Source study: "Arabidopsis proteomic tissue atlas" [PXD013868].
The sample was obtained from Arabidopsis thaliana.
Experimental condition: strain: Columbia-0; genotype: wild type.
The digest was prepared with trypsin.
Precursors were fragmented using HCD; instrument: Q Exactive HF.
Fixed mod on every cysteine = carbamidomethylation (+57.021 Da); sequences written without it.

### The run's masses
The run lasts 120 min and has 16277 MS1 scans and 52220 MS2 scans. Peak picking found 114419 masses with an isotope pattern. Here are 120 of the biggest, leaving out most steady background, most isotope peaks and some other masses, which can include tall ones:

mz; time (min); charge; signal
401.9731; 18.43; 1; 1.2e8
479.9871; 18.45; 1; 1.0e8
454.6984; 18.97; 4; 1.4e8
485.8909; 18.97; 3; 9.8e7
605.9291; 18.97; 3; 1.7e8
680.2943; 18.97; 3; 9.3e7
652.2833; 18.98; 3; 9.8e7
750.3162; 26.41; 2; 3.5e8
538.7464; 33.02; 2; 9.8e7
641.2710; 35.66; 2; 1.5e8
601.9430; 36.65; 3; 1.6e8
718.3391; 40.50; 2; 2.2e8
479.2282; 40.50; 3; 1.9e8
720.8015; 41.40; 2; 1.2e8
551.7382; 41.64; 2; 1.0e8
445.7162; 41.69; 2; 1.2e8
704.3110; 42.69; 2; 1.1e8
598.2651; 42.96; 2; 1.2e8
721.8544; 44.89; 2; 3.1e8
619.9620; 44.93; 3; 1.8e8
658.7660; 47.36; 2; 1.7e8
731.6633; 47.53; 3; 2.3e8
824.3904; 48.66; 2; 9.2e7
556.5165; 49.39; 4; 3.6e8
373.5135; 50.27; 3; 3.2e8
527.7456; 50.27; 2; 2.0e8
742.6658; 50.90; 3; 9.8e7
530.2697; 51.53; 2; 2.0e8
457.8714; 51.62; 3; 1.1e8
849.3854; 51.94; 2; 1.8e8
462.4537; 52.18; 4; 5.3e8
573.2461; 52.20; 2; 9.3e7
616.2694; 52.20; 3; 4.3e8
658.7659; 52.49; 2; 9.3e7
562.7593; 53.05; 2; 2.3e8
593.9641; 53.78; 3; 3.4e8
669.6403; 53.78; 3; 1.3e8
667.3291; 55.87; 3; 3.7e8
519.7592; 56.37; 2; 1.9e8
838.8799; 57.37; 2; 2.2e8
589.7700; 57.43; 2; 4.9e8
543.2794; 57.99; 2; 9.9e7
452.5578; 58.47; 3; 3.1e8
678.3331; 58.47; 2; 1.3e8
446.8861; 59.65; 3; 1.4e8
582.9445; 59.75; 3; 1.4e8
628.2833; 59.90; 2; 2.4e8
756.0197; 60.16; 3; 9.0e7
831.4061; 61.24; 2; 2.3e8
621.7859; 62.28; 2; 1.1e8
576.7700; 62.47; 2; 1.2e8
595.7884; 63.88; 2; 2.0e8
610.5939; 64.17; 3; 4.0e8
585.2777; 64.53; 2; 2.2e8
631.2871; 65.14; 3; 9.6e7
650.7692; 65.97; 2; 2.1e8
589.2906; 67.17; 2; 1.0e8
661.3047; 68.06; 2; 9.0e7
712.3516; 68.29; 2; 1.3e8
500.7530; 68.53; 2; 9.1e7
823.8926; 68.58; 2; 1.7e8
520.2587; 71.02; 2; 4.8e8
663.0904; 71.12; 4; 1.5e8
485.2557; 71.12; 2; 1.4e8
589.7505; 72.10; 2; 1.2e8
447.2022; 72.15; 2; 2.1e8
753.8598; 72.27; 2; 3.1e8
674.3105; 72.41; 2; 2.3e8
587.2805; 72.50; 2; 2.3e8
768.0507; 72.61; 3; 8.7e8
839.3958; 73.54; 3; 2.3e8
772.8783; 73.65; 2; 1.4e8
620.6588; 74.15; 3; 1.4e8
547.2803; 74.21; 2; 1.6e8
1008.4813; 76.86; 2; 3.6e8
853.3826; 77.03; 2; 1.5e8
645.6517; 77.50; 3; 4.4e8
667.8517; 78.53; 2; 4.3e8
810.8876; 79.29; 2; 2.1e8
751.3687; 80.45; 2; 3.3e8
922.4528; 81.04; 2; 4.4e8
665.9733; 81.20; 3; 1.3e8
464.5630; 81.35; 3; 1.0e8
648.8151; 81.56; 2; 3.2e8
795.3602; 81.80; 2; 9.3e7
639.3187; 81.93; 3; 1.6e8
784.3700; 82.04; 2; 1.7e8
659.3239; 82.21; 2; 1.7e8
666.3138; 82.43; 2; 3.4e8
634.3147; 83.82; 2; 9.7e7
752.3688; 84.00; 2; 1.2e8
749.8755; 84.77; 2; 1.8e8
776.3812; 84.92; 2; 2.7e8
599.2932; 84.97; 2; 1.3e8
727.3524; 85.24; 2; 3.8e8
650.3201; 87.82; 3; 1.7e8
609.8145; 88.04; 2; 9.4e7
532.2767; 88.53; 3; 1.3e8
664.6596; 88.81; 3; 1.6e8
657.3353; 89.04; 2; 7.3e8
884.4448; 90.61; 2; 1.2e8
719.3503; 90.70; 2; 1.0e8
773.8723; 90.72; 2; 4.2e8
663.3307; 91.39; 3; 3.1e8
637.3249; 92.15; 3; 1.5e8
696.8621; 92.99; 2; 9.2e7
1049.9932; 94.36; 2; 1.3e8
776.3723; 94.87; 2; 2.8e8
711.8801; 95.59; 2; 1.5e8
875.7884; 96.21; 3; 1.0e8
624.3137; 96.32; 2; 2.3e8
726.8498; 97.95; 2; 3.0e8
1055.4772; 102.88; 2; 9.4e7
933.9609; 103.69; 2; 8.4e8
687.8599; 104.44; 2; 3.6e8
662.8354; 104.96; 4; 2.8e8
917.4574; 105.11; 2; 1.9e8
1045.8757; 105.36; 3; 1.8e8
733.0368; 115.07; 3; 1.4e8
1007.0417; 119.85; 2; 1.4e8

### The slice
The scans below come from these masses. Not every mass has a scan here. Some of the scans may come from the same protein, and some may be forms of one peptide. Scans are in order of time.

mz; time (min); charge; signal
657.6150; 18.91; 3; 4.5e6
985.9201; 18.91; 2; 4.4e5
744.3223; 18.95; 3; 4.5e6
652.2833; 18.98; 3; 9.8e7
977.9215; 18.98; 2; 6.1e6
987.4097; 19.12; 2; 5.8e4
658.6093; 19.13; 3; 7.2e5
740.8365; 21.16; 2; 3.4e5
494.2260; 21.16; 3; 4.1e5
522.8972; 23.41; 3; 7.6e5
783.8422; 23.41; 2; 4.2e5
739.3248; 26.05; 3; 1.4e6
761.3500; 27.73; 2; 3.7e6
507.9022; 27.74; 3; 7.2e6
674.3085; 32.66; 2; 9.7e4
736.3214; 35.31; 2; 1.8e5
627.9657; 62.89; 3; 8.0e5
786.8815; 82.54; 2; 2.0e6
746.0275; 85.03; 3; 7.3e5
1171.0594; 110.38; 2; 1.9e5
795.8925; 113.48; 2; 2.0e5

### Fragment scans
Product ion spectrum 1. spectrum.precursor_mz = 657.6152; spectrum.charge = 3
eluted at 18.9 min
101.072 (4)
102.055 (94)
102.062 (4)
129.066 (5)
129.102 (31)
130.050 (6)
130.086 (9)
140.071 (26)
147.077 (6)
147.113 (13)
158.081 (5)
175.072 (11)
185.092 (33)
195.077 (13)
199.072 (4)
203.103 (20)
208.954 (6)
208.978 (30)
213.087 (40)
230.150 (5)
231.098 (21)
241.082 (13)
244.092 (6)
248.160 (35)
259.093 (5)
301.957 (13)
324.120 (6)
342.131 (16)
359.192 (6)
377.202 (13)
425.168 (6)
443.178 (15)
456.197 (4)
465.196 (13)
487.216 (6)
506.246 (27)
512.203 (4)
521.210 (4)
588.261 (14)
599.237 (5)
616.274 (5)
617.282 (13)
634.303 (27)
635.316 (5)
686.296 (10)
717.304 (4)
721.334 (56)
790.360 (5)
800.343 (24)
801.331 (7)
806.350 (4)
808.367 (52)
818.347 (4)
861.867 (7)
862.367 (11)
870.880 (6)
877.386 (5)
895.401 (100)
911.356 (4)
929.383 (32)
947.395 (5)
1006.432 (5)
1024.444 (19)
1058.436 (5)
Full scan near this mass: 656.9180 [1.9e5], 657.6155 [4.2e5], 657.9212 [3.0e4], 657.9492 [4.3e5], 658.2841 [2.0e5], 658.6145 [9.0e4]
Fragment ions:
- 147.11: y1 +K
- 248.16: y2 +T
- 377.20: y3 +E
- 506.25: y4 +E
- 634.30: y5 +Q
- 721.33: y6 +S
- 808.37: y7 +S
- 895.40: y8 +S
- 1024.44: y9 +E
- 806.35: y14²⁺
- 870.88: y15²⁺ +E
- 231.10: b2 +ET
- 818.35: b7
- 947.40: b8 +E
- 129.10: y1-H2O
- 130.09: y1-NH3
- 230.15: y2-H2O
- 359.19: y3-H2O
- 617.28: y5-NH3
- 790.36: y7-H2O
- 877.39: y8-H2O
- 1006.43: y9-H2O
- 861.87: y15-H2O²⁺
- 862.37: y15-NH3²⁺
- 213.09: b2-H2O
- 342.13: b3-H2O
- 443.18: b4-H2O
- 686.30: b6-H2O
- 800.34: b7-H2O
- 801.33: b7-NH3
- 929.38: b8-H2O
- 465.20: b8-H2O²⁺
- 1058.44: b9-H2O
- 102.06: a1
- 203.10: a2
- 147.08: internal SS-CO
- 175.07: internal SS
- 241.08: internal EE-H2O
- 244.09: internal NE
- 259.09: internal EE
- 487.22: internal KDNE
- 101.07: imm Q
First choice: ETETKDNEESSSQEETK
Confidence in the match: confident

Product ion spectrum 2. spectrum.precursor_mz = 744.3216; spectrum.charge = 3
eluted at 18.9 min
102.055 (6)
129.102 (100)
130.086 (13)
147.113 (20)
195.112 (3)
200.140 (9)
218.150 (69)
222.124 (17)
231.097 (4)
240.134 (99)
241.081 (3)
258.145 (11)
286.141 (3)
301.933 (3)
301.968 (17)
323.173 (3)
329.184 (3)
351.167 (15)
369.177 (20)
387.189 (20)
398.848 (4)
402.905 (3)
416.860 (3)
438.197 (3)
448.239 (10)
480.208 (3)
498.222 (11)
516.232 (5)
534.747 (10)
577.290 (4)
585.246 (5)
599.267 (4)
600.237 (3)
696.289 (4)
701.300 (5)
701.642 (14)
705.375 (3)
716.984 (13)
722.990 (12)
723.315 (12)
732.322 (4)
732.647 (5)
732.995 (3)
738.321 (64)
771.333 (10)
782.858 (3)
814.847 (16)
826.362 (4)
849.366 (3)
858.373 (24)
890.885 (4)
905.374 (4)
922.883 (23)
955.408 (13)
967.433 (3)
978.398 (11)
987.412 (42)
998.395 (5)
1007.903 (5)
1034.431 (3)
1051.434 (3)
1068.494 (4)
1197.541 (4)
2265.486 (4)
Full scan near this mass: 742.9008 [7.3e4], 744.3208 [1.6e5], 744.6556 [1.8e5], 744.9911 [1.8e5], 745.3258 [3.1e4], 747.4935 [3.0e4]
Fragment ions:
- 147.11: y1 +K
- 218.15: y2 +A
- 448.24: y4 +TE
- 577.29: y5 +E
- 705.38: y6 +K
- 967.43: y8 +M[Oxidation]D
- 1068.49: y9 +T
- 534.75: y9²⁺
- 1197.54: y10 +E
- 599.27: y10²⁺
- 771.33: y13²⁺ +SQE
- 814.85: y14²⁺ +S
- 858.37: y15²⁺ +S
- 922.88: y16²⁺ +E
- 987.41: y17²⁺ +E
- 258.15: b2 +EK
- 387.19: b3 +E
- 516.23: b4 +E
- 905.37: b8
- 1034.43: b9 +E
- 129.10: y1-H2O
- 130.09: y1-NH3
- 200.14: y2-H2O
- 329.18: y3-H2O
- 849.37: y15-H2O²⁺
- 890.89: y16-CH4SO²⁺
- 955.41: y17-CH4SO²⁺
- 978.40: y17-H2O²⁺
- 240.13: b2-H2O
- 369.18: b3-H2O
- 498.22: b4-H2O
- 585.25: b5-H2O
- 998.40: b17-H2O²⁺
- 102.06: a1
- 722.99: parent-CH4SO³⁺
- 738.32: parent-H2O³⁺
- 231.10: internal ET
First choice: EKEESSSQEETM[Oxidation]DKETEAK
Confidence in the match: confident

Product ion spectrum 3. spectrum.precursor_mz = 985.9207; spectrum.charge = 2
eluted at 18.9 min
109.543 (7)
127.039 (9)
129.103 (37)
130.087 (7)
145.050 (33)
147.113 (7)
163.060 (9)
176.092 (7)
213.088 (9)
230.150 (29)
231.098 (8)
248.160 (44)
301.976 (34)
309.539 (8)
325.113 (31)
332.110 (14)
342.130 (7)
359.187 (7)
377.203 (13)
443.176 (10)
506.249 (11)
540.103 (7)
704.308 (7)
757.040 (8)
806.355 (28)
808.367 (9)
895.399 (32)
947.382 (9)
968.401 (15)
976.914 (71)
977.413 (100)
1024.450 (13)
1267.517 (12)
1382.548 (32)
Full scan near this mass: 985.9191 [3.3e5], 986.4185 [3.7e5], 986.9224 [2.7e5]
Same neutral mass as scan 1, in a different charge state and at about the same time. Shared peaks include that scan's y1, y2, y3, y4, y7, y8, y9 and y14²⁺.
Fragment ions:
- 147.11: y1 +K
- 248.16: y2 +T
- 377.20: y3 +E
- 506.25: y4 +E
- 808.37: y7 +SSQ
- 895.40: y8 +S
- 1024.45: y9 +E
- 1267.52: y11 +NE
- 1382.55: y12 +D
- 806.36: y14²⁺ +TK
- 231.10: b2 +ET
- 704.31: b6
- 947.38: b8 +NE
- 129.10: y1-H2O
- 130.09: y1-NH3
- 230.15: y2-H2O
- 359.19: y3-H2O
- 213.09: b2-H2O
- 342.13: b3-H2O
- 443.18: b4-H2O
- 976.91: parent-H2O²⁺
- 977.41: parent-NH3²⁺
First choice: ETETKDNEESSSQEETK
Confidence in the match: confident

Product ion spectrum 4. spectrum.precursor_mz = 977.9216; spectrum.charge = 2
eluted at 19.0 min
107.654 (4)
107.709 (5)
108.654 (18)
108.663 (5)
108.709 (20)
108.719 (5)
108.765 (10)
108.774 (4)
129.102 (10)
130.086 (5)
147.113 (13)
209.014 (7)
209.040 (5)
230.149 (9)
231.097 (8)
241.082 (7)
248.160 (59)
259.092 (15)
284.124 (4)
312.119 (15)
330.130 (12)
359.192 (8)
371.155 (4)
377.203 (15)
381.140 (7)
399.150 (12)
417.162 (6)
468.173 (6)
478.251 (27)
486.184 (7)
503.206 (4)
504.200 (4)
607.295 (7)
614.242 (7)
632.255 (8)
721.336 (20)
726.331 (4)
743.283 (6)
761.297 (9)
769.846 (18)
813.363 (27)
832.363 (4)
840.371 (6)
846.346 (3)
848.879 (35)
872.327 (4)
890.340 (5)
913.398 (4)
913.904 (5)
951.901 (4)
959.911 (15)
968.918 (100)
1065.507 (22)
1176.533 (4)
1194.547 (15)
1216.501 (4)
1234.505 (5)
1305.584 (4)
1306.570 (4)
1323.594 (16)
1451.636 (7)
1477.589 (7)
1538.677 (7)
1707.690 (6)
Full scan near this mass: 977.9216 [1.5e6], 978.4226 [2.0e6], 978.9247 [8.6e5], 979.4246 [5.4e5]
Fragment ions:
- 147.11: y1 +K
- 248.16: y2 +T
- 377.20: y3 +E
- 478.25: y4 +T
- 607.30: y5 +E
- 721.34: y6 +N
- 1065.51: y9 +SKE
- 1194.55: y10 +E
- 1323.59: y11 +E
- 1451.64: y12 +Q
- 726.33: y12²⁺
- 1538.68: y13 +S
- 769.85: y13²⁺
- 813.36: y14²⁺ +S
- 848.88: y15²⁺ +A
- 913.40: y16²⁺ +E
- 259.09: b2 +EE
- 330.13: b3 +A
- 417.16: b4 +S
- 504.20: b5 +S
- 632.26: b6 +Q
- 761.30: b7 +E
- 890.34: b8 +E
- 1234.51: b11 +SKE
- 1477.59: b13 +NE
- 1707.69: b15 +TE
- 129.10: y1-H2O
- 130.09: y1-NH3
- 230.15: y2-H2O
- 359.19: y3-H2O
- 832.36: y7-H2O
- 1176.53: y10-H2O
- 1305.58: y11-H2O
- 1306.57: y11-NH3
- 840.37: y15-NH3²⁺
- 241.08: b2-H2O
- 312.12: b3-H2O
- 399.15: b4-H2O
- 486.18: b5-H2O
- 614.24: b6-H2O
- 743.28: b7-H2O
- 872.33: b8-H2O
- 1216.50: b11-H2O
- 231.10: a2
- 968.92: parent-H2O²⁺
- 913.90: y16²⁺ M+1
First choice: EEASSQEESKENETETK
Confidence in the match: confident

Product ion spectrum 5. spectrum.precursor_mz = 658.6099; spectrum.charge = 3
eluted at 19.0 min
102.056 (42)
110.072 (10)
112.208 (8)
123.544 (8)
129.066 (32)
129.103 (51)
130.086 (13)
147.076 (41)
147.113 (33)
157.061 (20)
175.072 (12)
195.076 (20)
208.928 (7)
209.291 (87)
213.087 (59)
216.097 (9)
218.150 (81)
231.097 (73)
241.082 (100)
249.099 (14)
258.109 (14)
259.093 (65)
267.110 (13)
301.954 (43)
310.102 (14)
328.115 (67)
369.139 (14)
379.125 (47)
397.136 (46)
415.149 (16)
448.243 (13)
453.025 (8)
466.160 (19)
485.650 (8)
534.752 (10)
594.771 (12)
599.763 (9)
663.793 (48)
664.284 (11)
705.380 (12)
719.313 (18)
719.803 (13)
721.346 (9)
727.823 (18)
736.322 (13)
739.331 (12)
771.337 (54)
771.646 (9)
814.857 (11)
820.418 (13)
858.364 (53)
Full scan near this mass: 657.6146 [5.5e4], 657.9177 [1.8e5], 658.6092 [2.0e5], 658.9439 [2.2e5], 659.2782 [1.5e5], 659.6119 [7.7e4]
Compared with scan 2, the neutral mass is about 257.14 Da lighter. Recurring here: scan 2's y1, y2, y4, y6, y9²⁺, y13²⁺, y14²⁺ and y15²⁺. Moved by the same mass: that scan's b4 to 259.09 (b2 here).
Fragment ions:
- 147.11: y1 +K
- 218.15: y2 +A
- 448.24: y4 +TE
- 705.38: y6 +KE
- 820.42: y7 +D
- 534.75: y9²⁺ +TM[Oxidation]
- 663.79: y11²⁺ +EE
- 727.82: y12²⁺ +Q
- 771.34: y13²⁺ +S
- 814.86: y14²⁺ +S
- 858.36: y15²⁺ +S
- 259.09: b2 +EE
- 129.10: y1-H2O
- 130.09: y1-NH3
- 719.31: y12-NH3²⁺
- 241.08: b2-H2O
- 328.12: b3-H2O
- 415.15: b4-H2O
- 102.06: a1
- 231.10: a2
- 147.08: internal SS-CO
- 157.06: internal SS-H2O
- 175.07: internal SS
- 216.10: internal SQ
- 258.11: internal QE
First choice: EESSSQEETM[Oxidation]DKETEAK
Confidence in the match: confident

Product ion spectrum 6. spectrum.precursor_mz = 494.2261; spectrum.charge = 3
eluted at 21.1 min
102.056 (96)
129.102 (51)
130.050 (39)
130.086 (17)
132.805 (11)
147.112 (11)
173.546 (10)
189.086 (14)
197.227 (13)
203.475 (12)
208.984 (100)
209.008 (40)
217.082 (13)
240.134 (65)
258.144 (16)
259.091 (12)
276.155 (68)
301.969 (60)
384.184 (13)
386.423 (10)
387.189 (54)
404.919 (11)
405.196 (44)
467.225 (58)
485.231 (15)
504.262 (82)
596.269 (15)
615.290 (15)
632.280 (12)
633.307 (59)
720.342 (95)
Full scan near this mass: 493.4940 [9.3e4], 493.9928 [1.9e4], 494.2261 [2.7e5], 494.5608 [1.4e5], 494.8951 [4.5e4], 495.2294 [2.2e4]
Fragment ions:
- 147.11: y1 +K
- 276.16: y2 +E
- 405.20: y3 +E
- 504.26: y4 +V
- 633.31: y5 +E
- 720.34: y6 +S
- 258.14: b2 +EK
- 632.28: b6
- 129.10: y1-H2O
- 130.09: y1-NH3
- 387.19: y3-H2O
- 615.29: y5-H2O
- 240.13: b2-H2O
- 384.18: b4-H2O
- 485.23: b5-H2O
- 102.06: a1
- 189.09: internal ES-CO
- 217.08: internal ES
- 259.09: internal EE
First choice: EKSGTEESEVEEK
Confidence in the match: confident

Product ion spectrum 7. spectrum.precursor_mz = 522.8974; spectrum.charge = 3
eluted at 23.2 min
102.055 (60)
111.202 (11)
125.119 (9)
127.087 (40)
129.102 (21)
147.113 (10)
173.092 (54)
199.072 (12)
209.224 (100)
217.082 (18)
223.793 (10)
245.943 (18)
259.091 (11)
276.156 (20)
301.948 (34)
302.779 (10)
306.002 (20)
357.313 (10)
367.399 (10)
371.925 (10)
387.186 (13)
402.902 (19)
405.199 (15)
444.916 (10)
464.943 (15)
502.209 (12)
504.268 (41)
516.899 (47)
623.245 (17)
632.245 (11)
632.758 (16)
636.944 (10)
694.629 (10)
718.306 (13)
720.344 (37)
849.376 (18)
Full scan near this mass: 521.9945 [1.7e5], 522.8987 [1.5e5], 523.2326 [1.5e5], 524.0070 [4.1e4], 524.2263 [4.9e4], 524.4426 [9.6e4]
Fragment ions:
- 147.11: y1 +K
- 276.16: y2 +E
- 405.20: y3 +E
- 504.27: y4 +V
- 720.34: y6 +SE
- 849.38: y7 +E
- 718.31: b7
- 129.10: y1-H2O
- 387.19: y3-H2O
- 516.90: parent-H2O³⁺
- 102.06: imm E
First choice: KDNGSSEESEVEEK
Confidence in the match: probable

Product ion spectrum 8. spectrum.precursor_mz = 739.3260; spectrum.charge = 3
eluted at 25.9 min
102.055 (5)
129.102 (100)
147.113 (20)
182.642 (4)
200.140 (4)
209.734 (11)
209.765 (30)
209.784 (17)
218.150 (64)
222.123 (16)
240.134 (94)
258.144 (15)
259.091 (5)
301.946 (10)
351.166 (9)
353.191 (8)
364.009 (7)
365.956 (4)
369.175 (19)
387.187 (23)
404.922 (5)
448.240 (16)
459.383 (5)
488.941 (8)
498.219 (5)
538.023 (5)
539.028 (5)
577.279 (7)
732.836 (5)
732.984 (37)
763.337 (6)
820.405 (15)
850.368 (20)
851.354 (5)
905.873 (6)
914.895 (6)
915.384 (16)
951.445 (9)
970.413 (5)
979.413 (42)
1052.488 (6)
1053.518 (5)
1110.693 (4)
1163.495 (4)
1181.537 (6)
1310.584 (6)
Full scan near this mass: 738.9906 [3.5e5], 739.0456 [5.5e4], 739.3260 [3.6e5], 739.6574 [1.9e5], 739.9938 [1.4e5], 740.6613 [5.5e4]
Fragment ions:
- 147.11: y1 +K
- 218.15: y2 +A
- 448.24: y4 +TE
- 577.28: y5 +E
- 353.19: y6²⁺ +K
- 820.41: y7 +D
- 951.45: y8 +M
- 1052.49: y9 +T
- 1181.54: y10 +E
- 1310.58: y11 +E
- 763.34: y13²⁺ +SQ
- 850.37: y15²⁺ +SS
- 914.90: y16²⁺ +E
- 979.41: y17²⁺ +E
- 258.14: b2 +EK
- 387.19: b3 +E
- 129.10: y1-H2O
- 200.14: y2-H2O
- 970.41: y17-H2O²⁺
- 240.13: b2-H2O
- 369.18: b3-H2O
- 498.22: b4-H2O
- 102.06: a1
- 732.98: parent-H2O³⁺
- 259.09: internal EE
First choice: EKEESSSQEETMDKETEAK selected as M+1
Confidence in the match: confident

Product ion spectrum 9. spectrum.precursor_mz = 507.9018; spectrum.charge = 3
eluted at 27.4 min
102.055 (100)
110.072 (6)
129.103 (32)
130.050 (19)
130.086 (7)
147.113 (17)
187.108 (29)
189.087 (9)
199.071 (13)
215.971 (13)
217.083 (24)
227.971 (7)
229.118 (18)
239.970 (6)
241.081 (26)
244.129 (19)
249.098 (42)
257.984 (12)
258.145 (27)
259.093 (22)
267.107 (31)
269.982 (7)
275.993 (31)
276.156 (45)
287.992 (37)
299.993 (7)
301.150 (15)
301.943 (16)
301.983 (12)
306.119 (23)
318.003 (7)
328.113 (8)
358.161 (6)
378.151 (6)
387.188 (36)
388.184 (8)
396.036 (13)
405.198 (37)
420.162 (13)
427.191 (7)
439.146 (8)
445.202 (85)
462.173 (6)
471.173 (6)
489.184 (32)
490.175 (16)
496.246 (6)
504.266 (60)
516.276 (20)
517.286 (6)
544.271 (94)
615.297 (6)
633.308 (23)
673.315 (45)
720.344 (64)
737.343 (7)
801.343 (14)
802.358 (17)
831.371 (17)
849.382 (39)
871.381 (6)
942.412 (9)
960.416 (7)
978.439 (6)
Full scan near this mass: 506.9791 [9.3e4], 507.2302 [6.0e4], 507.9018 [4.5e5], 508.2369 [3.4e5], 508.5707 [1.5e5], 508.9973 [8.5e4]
Fragment ions:
- 147.11: y1 +K
- 276.16: y2 +E
- 405.20: y3 +E
- 504.27: y4 +V
- 633.31: y5 +E
- 720.34: y6 +S
- 849.38: y7 +E
- 244.13: b2 +KD
- 388.18: b4 +SG
- 445.20: b5 +G
- 544.27: b6 +V
- 673.32: b7 +E
- 802.36: b8 +E
- 129.10: y1-H2O
- 130.09: y1-NH3
- 258.15: y2-H2O
- 387.19: y3-H2O
- 615.30: y5-H2O
- 831.37: y7-H2O
- 960.42: y8-H2O
- 427.19: b5-H2O
- 871.38: b9-H2O
- 516.28: a6
- 189.09: internal ES-CO
- 199.07: internal ES-H2O
- 217.08: internal ES
- 229.12: internal VE
- 241.08: internal EE-H2O
- 259.09: internal EE
- 301.15: internal SGGV
- 358.16: internal VEE
- 102.06: imm E
First choice: KDSGGVEESEVEEK
Confidence in the match: confident

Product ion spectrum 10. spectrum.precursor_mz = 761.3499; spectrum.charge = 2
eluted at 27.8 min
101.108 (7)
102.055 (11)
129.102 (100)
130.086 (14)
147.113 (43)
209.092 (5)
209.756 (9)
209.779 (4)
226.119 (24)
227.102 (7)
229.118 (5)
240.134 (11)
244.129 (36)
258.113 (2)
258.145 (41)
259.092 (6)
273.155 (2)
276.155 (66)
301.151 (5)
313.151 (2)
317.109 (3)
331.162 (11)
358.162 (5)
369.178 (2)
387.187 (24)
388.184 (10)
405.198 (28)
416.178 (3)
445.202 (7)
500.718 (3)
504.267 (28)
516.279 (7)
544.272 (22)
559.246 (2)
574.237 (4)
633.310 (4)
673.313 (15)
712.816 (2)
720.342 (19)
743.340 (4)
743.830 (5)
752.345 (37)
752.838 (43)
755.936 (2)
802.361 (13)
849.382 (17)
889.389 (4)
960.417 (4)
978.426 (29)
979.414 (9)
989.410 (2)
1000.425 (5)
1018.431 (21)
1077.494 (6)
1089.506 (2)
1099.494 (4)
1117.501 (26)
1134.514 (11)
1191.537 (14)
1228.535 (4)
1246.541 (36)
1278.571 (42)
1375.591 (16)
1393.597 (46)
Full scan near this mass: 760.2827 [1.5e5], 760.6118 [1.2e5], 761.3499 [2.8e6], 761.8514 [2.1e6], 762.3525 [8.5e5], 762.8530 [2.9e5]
Same neutral mass as scan 9, at another charge and at about the same time. The peaks in common include scan 9's b8, y1, y2, y3, y4, y5, y6 and y7.
Fragment ions:
- 147.11: y1 +K
- 276.16: y2 +E
- 405.20: y3 +E
- 504.27: y4 +V
- 633.31: y5 +E
- 720.34: y6 +S
- 849.38: y7 +E
- 978.43: y8 +E
- 1077.49: y9 +V
- 1134.51: y10 +G
- 1191.54: y11 +G
- 1278.57: y12 +S
- 1393.60: y13 +D
- 244.13: b2 +KD
- 331.16: b3 +S
- 388.18: b4 +G
- 445.20: b5 +G
- 544.27: b6 +V
- 673.31: b7 +E
- 802.36: b8 +E
- 889.39: b9 +S
- 1018.43: b10 +E
- 1117.50: b11 +V
- 1246.54: b12 +E
- 1375.59: b13 +E
- 129.10: y1-H2O
- 130.09: y1-NH3
- 258.15: y2-H2O
- 387.19: y3-H2O
- 960.42: y8-H2O
- 226.12: b2-H2O
- 227.10: b2-NH3
- 313.15: b3-H2O
- 1000.43: b10-H2O
- 500.72: b10-H2O²⁺
- 1099.49: b11-H2O
- 1228.54: b12-H2O
- 101.11: a1
- 516.28: a6
- 1089.51: a11
- 752.35: parent-H2O²⁺
- 752.84: parent-NH3²⁺
- 229.12: internal VE
- 259.09: internal EE
- 301.15: internal SGGV
- 317.11: internal DSGG
- 358.16: internal VEE
- 102.06: imm E
First choice: KDSGGVEESEVEEK
Confidence in the match: confident

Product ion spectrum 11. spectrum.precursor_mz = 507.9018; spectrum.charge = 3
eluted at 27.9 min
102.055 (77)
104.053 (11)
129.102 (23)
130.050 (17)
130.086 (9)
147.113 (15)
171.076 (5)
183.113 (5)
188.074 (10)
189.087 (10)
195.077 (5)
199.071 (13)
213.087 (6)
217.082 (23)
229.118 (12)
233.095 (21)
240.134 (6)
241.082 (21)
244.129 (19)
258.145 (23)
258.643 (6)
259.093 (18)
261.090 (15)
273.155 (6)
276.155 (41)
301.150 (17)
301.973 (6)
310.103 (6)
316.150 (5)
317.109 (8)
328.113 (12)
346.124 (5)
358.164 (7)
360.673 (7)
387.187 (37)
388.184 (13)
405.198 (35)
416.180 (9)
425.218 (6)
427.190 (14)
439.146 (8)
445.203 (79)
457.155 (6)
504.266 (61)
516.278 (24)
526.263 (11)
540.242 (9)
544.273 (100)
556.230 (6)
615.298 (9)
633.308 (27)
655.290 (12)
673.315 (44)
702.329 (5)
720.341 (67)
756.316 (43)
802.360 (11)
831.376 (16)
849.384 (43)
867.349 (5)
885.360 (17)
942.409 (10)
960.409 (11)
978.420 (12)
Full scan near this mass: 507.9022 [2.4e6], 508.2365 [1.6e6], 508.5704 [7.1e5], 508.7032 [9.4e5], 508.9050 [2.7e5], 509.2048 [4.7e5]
The same precursor as scan 9. Recurring here: that scan's b8, y1, y2, y3, y4, y5, y6 and y7.
Fragment ions:
- 147.11: y1 +K
- 276.16: y2 +E
- 405.20: y3 +E
- 504.27: y4 +V
- 633.31: y5 +E
- 720.34: y6 +S
- 360.67: y6²⁺
- 849.38: y7 +E
- 978.42: y8 +E
- 244.13: b2 +KD
- 388.18: b4 +SG
- 445.20: b5 +G
- 544.27: b6 +V
- 673.32: b7 +E
- 802.36: b8 +E
- 129.10: y1-H2O
- 130.09: y1-NH3
- 258.15: y2-H2O
- 387.19: y3-H2O
- 615.30: y5-H2O
- 702.33: y6-H2O
- 831.38: y7-H2O
- 960.41: y8-H2O
- 427.19: b5-H2O
- 526.26: b6-H2O
- 516.28: a6
- 189.09: internal ES-CO
- 199.07: internal ES-H2O
- 217.08: internal ES
- 229.12: internal VE
- 241.08: internal EE-H2O
- 259.09: internal EE
- 301.15: internal SGGV
- 316.15: internal SEV
- 317.11: internal DSGG
- 328.11: internal EES-H2O
- 346.12: internal EES
- 358.16: internal VEE
- 102.06: imm E
First choice: KDSGGVEESEVEEK
Confidence in the match: confident

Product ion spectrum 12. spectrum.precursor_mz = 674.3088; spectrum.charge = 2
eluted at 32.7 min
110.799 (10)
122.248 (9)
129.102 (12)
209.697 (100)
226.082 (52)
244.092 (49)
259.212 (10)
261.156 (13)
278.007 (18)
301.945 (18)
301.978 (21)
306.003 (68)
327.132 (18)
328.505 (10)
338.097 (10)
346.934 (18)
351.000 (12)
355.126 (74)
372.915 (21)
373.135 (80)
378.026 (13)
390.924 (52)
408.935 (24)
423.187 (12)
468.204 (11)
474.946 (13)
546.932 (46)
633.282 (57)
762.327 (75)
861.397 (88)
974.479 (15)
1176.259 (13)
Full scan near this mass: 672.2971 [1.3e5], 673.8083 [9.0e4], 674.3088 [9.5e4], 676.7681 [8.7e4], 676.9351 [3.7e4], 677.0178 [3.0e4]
Fragment ions:
- 261.16: y2 +NK
- 633.28: y6
- 762.33: y7 +E
- 861.40: y8 +V
- 974.48: y9 +I
- 244.09: b2 +EN
- 373.14: b3 +E
- 129.10: y1-H2O
- 226.08: b2-H2O
- 355.13: b3-H2O
- 468.20: b4-H2O
First choice: ENEIVEGGEENK selected as M+1
Confidence in the match: confident

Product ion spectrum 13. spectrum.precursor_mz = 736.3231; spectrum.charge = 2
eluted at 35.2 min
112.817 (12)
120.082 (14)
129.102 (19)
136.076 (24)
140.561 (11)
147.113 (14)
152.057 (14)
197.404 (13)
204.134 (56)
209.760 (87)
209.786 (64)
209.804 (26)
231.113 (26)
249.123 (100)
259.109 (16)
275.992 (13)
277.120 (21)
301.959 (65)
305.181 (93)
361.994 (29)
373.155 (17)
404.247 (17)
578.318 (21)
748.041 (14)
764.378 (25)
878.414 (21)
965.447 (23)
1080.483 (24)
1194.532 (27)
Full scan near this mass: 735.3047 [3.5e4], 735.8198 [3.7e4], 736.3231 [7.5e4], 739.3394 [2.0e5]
Fragment ions:
- 147.11: y1 +K
- 204.13: y2 +G
- 305.18: y3 +T
- 404.25: y4 +V
- 578.32: y6 +SS
- 764.38: y8 +GE
- 878.41: y9 +N
- 965.45: y10 +S
- 1080.48: y11 +D
- 1194.53: y12 +N
- 277.12: b2 +EF
- 129.10: y1-H2O
- 259.11: b2-H2O
- 373.16: b3-H2O
- 249.12: a2
- 120.08: imm F
First choice: EFNDSNGESSVTGK selected as M+1
Confidence in the match: confident

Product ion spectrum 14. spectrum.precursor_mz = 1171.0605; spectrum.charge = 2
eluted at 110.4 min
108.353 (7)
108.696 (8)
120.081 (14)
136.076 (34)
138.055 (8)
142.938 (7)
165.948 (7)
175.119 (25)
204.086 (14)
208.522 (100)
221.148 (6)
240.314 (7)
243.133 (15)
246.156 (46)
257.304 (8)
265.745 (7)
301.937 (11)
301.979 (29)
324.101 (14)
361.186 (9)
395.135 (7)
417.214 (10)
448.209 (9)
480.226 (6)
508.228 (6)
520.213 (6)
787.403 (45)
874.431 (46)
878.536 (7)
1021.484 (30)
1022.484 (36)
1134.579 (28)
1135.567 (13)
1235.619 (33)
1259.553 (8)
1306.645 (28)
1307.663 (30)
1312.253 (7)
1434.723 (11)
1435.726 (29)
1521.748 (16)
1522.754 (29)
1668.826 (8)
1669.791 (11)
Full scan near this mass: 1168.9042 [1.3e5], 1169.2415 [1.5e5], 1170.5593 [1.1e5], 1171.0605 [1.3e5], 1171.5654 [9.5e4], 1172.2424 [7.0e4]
Fragment ions:
- 175.12: y1 +R
- 246.16: y2 +A
- 361.19: y3 +D
- 448.21: y4 +S
- 787.40: y7 +PEL
- 874.43: y8 +S
- 1021.48: y9 +F
- 1134.58: y10 +L
- 1235.62: y11 +T
- 1306.65: y12 +A
- 1434.72: y14 +GA
- 1521.75: y15 +S
- 1668.83: y16 +F
- 508.23: b4
- 480.23: a4
- 243.13: internal EL
- 324.10: internal YC
- 120.08: imm F
- 136.08: imm Y
- 1022.48: y9 M+1
- 1435.73: y14 M+1
- 1522.75: y15 M+1
First choice: LAYCYFSGAATLFSPELSDAR selected as M+2
Confidence in the match: confident

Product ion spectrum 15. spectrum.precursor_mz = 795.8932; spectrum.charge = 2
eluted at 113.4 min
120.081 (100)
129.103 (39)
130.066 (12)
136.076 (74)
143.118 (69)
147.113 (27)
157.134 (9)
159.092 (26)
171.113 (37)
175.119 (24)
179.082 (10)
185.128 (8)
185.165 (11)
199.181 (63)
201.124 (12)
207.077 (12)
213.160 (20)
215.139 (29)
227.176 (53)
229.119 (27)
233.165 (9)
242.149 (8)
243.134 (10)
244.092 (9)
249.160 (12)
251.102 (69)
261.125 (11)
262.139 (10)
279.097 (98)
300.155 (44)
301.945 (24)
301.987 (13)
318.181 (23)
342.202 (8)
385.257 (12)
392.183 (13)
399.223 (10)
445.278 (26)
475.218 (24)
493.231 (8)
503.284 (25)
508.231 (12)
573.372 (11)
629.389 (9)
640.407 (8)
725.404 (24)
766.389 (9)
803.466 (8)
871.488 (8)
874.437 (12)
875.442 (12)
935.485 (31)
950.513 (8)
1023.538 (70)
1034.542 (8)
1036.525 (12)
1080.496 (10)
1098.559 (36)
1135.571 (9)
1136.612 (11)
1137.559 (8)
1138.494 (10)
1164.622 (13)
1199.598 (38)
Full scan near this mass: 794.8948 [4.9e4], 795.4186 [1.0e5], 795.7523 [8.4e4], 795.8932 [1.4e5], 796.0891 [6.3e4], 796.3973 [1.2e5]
Fragment ions:
- 147.11: y1 +K
- 262.14: y2 +D
- 503.28: y4 +LQ
- 935.49: y8
- 1098.56: y9 +Y
- 1199.60: y10 +T
- 279.10: b2 +N[Deamidated]Y
- 392.18: b3 +I
- 493.23: b4 +T
- 129.10: y1-H2O
- 871.49: y8-CH4SO
- 475.22: b4-H2O
- 251.10: a2
- 136.08: imm Y
First choice: N[Deamidated]YITYAM[Oxidation]TLLQDK
Confidence in the match: confident

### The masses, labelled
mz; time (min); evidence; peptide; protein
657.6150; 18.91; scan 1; ETETKDNEESSSQEETK; Uncharacterized protein (F4IKG5)
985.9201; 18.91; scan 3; ETETKDNEESSSQEETK; Uncharacterized protein (F4IKG5)
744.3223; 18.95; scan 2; EKEESSSQEETM[Oxidation]DKETEAK; Uncharacterized protein (F4IKG5)
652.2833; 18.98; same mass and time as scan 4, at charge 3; EEASSQEESKENETETK; Uncharacterized protein (F4IKG5)
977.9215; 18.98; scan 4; EEASSQEESKENETETK; Uncharacterized protein (F4IKG5)
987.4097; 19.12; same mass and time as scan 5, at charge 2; EESSSQEETM[Oxidation]DKETEAK; Uncharacterized protein (F4IKG5)
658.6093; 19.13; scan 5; EESSSQEETM[Oxidation]DKETEAK; Uncharacterized protein (F4IKG5)
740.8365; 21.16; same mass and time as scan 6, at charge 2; EKSGTEESEVEEK; Uncharacterized protein (F4IKG5)
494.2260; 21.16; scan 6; EKSGTEESEVEEK; Uncharacterized protein (F4IKG5)
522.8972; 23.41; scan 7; KDNGSSEESEVEEK; Uncharacterized protein (F4IKG5)
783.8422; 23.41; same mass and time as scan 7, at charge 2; KDNGSSEESEVEEK; Uncharacterized protein (F4IKG5)
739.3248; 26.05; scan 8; EKEESSSQEETMDKETEAK selected as M+1; Uncharacterized protein (F4IKG5)
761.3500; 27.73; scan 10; KDSGGVEESEVEEK; Uncharacterized protein (F4IKG5)
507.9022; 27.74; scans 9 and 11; KDSGGVEESEVEEK; Uncharacterized protein (F4IKG5)
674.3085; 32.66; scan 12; ENEIVEGGEENK selected as M+1; Uncharacterized protein (F4IKG5)
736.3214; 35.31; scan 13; EFNDSNGESSVTGK selected as M+1; Uncharacterized protein (F4IKG5)
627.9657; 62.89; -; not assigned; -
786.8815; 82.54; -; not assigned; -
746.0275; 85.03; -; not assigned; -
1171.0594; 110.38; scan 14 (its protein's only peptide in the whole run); LAYCYFSGAATLFSPELSDAR selected as M+2; GA2 (rests on one peptide)
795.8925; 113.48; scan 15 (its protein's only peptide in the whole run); N[Deamidated]YITYAM[Oxidation]TLLQDK; DNA/RNA-binding protein Alba-like domain-containing protein (A0A654EPD5) (rests on one peptide)

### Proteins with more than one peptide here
- Scans 1, 2, 3, 4, 5, 6, 7, 8, 9, 10, 11, 12 and 13: 9 peptides of Uncharacterized protein (At2g22795, F4IKG5). These scans cover residues 100-111, 132-145, 245-271, 394-407, 456-474, 524-540 and 550-566 of its 734 residues.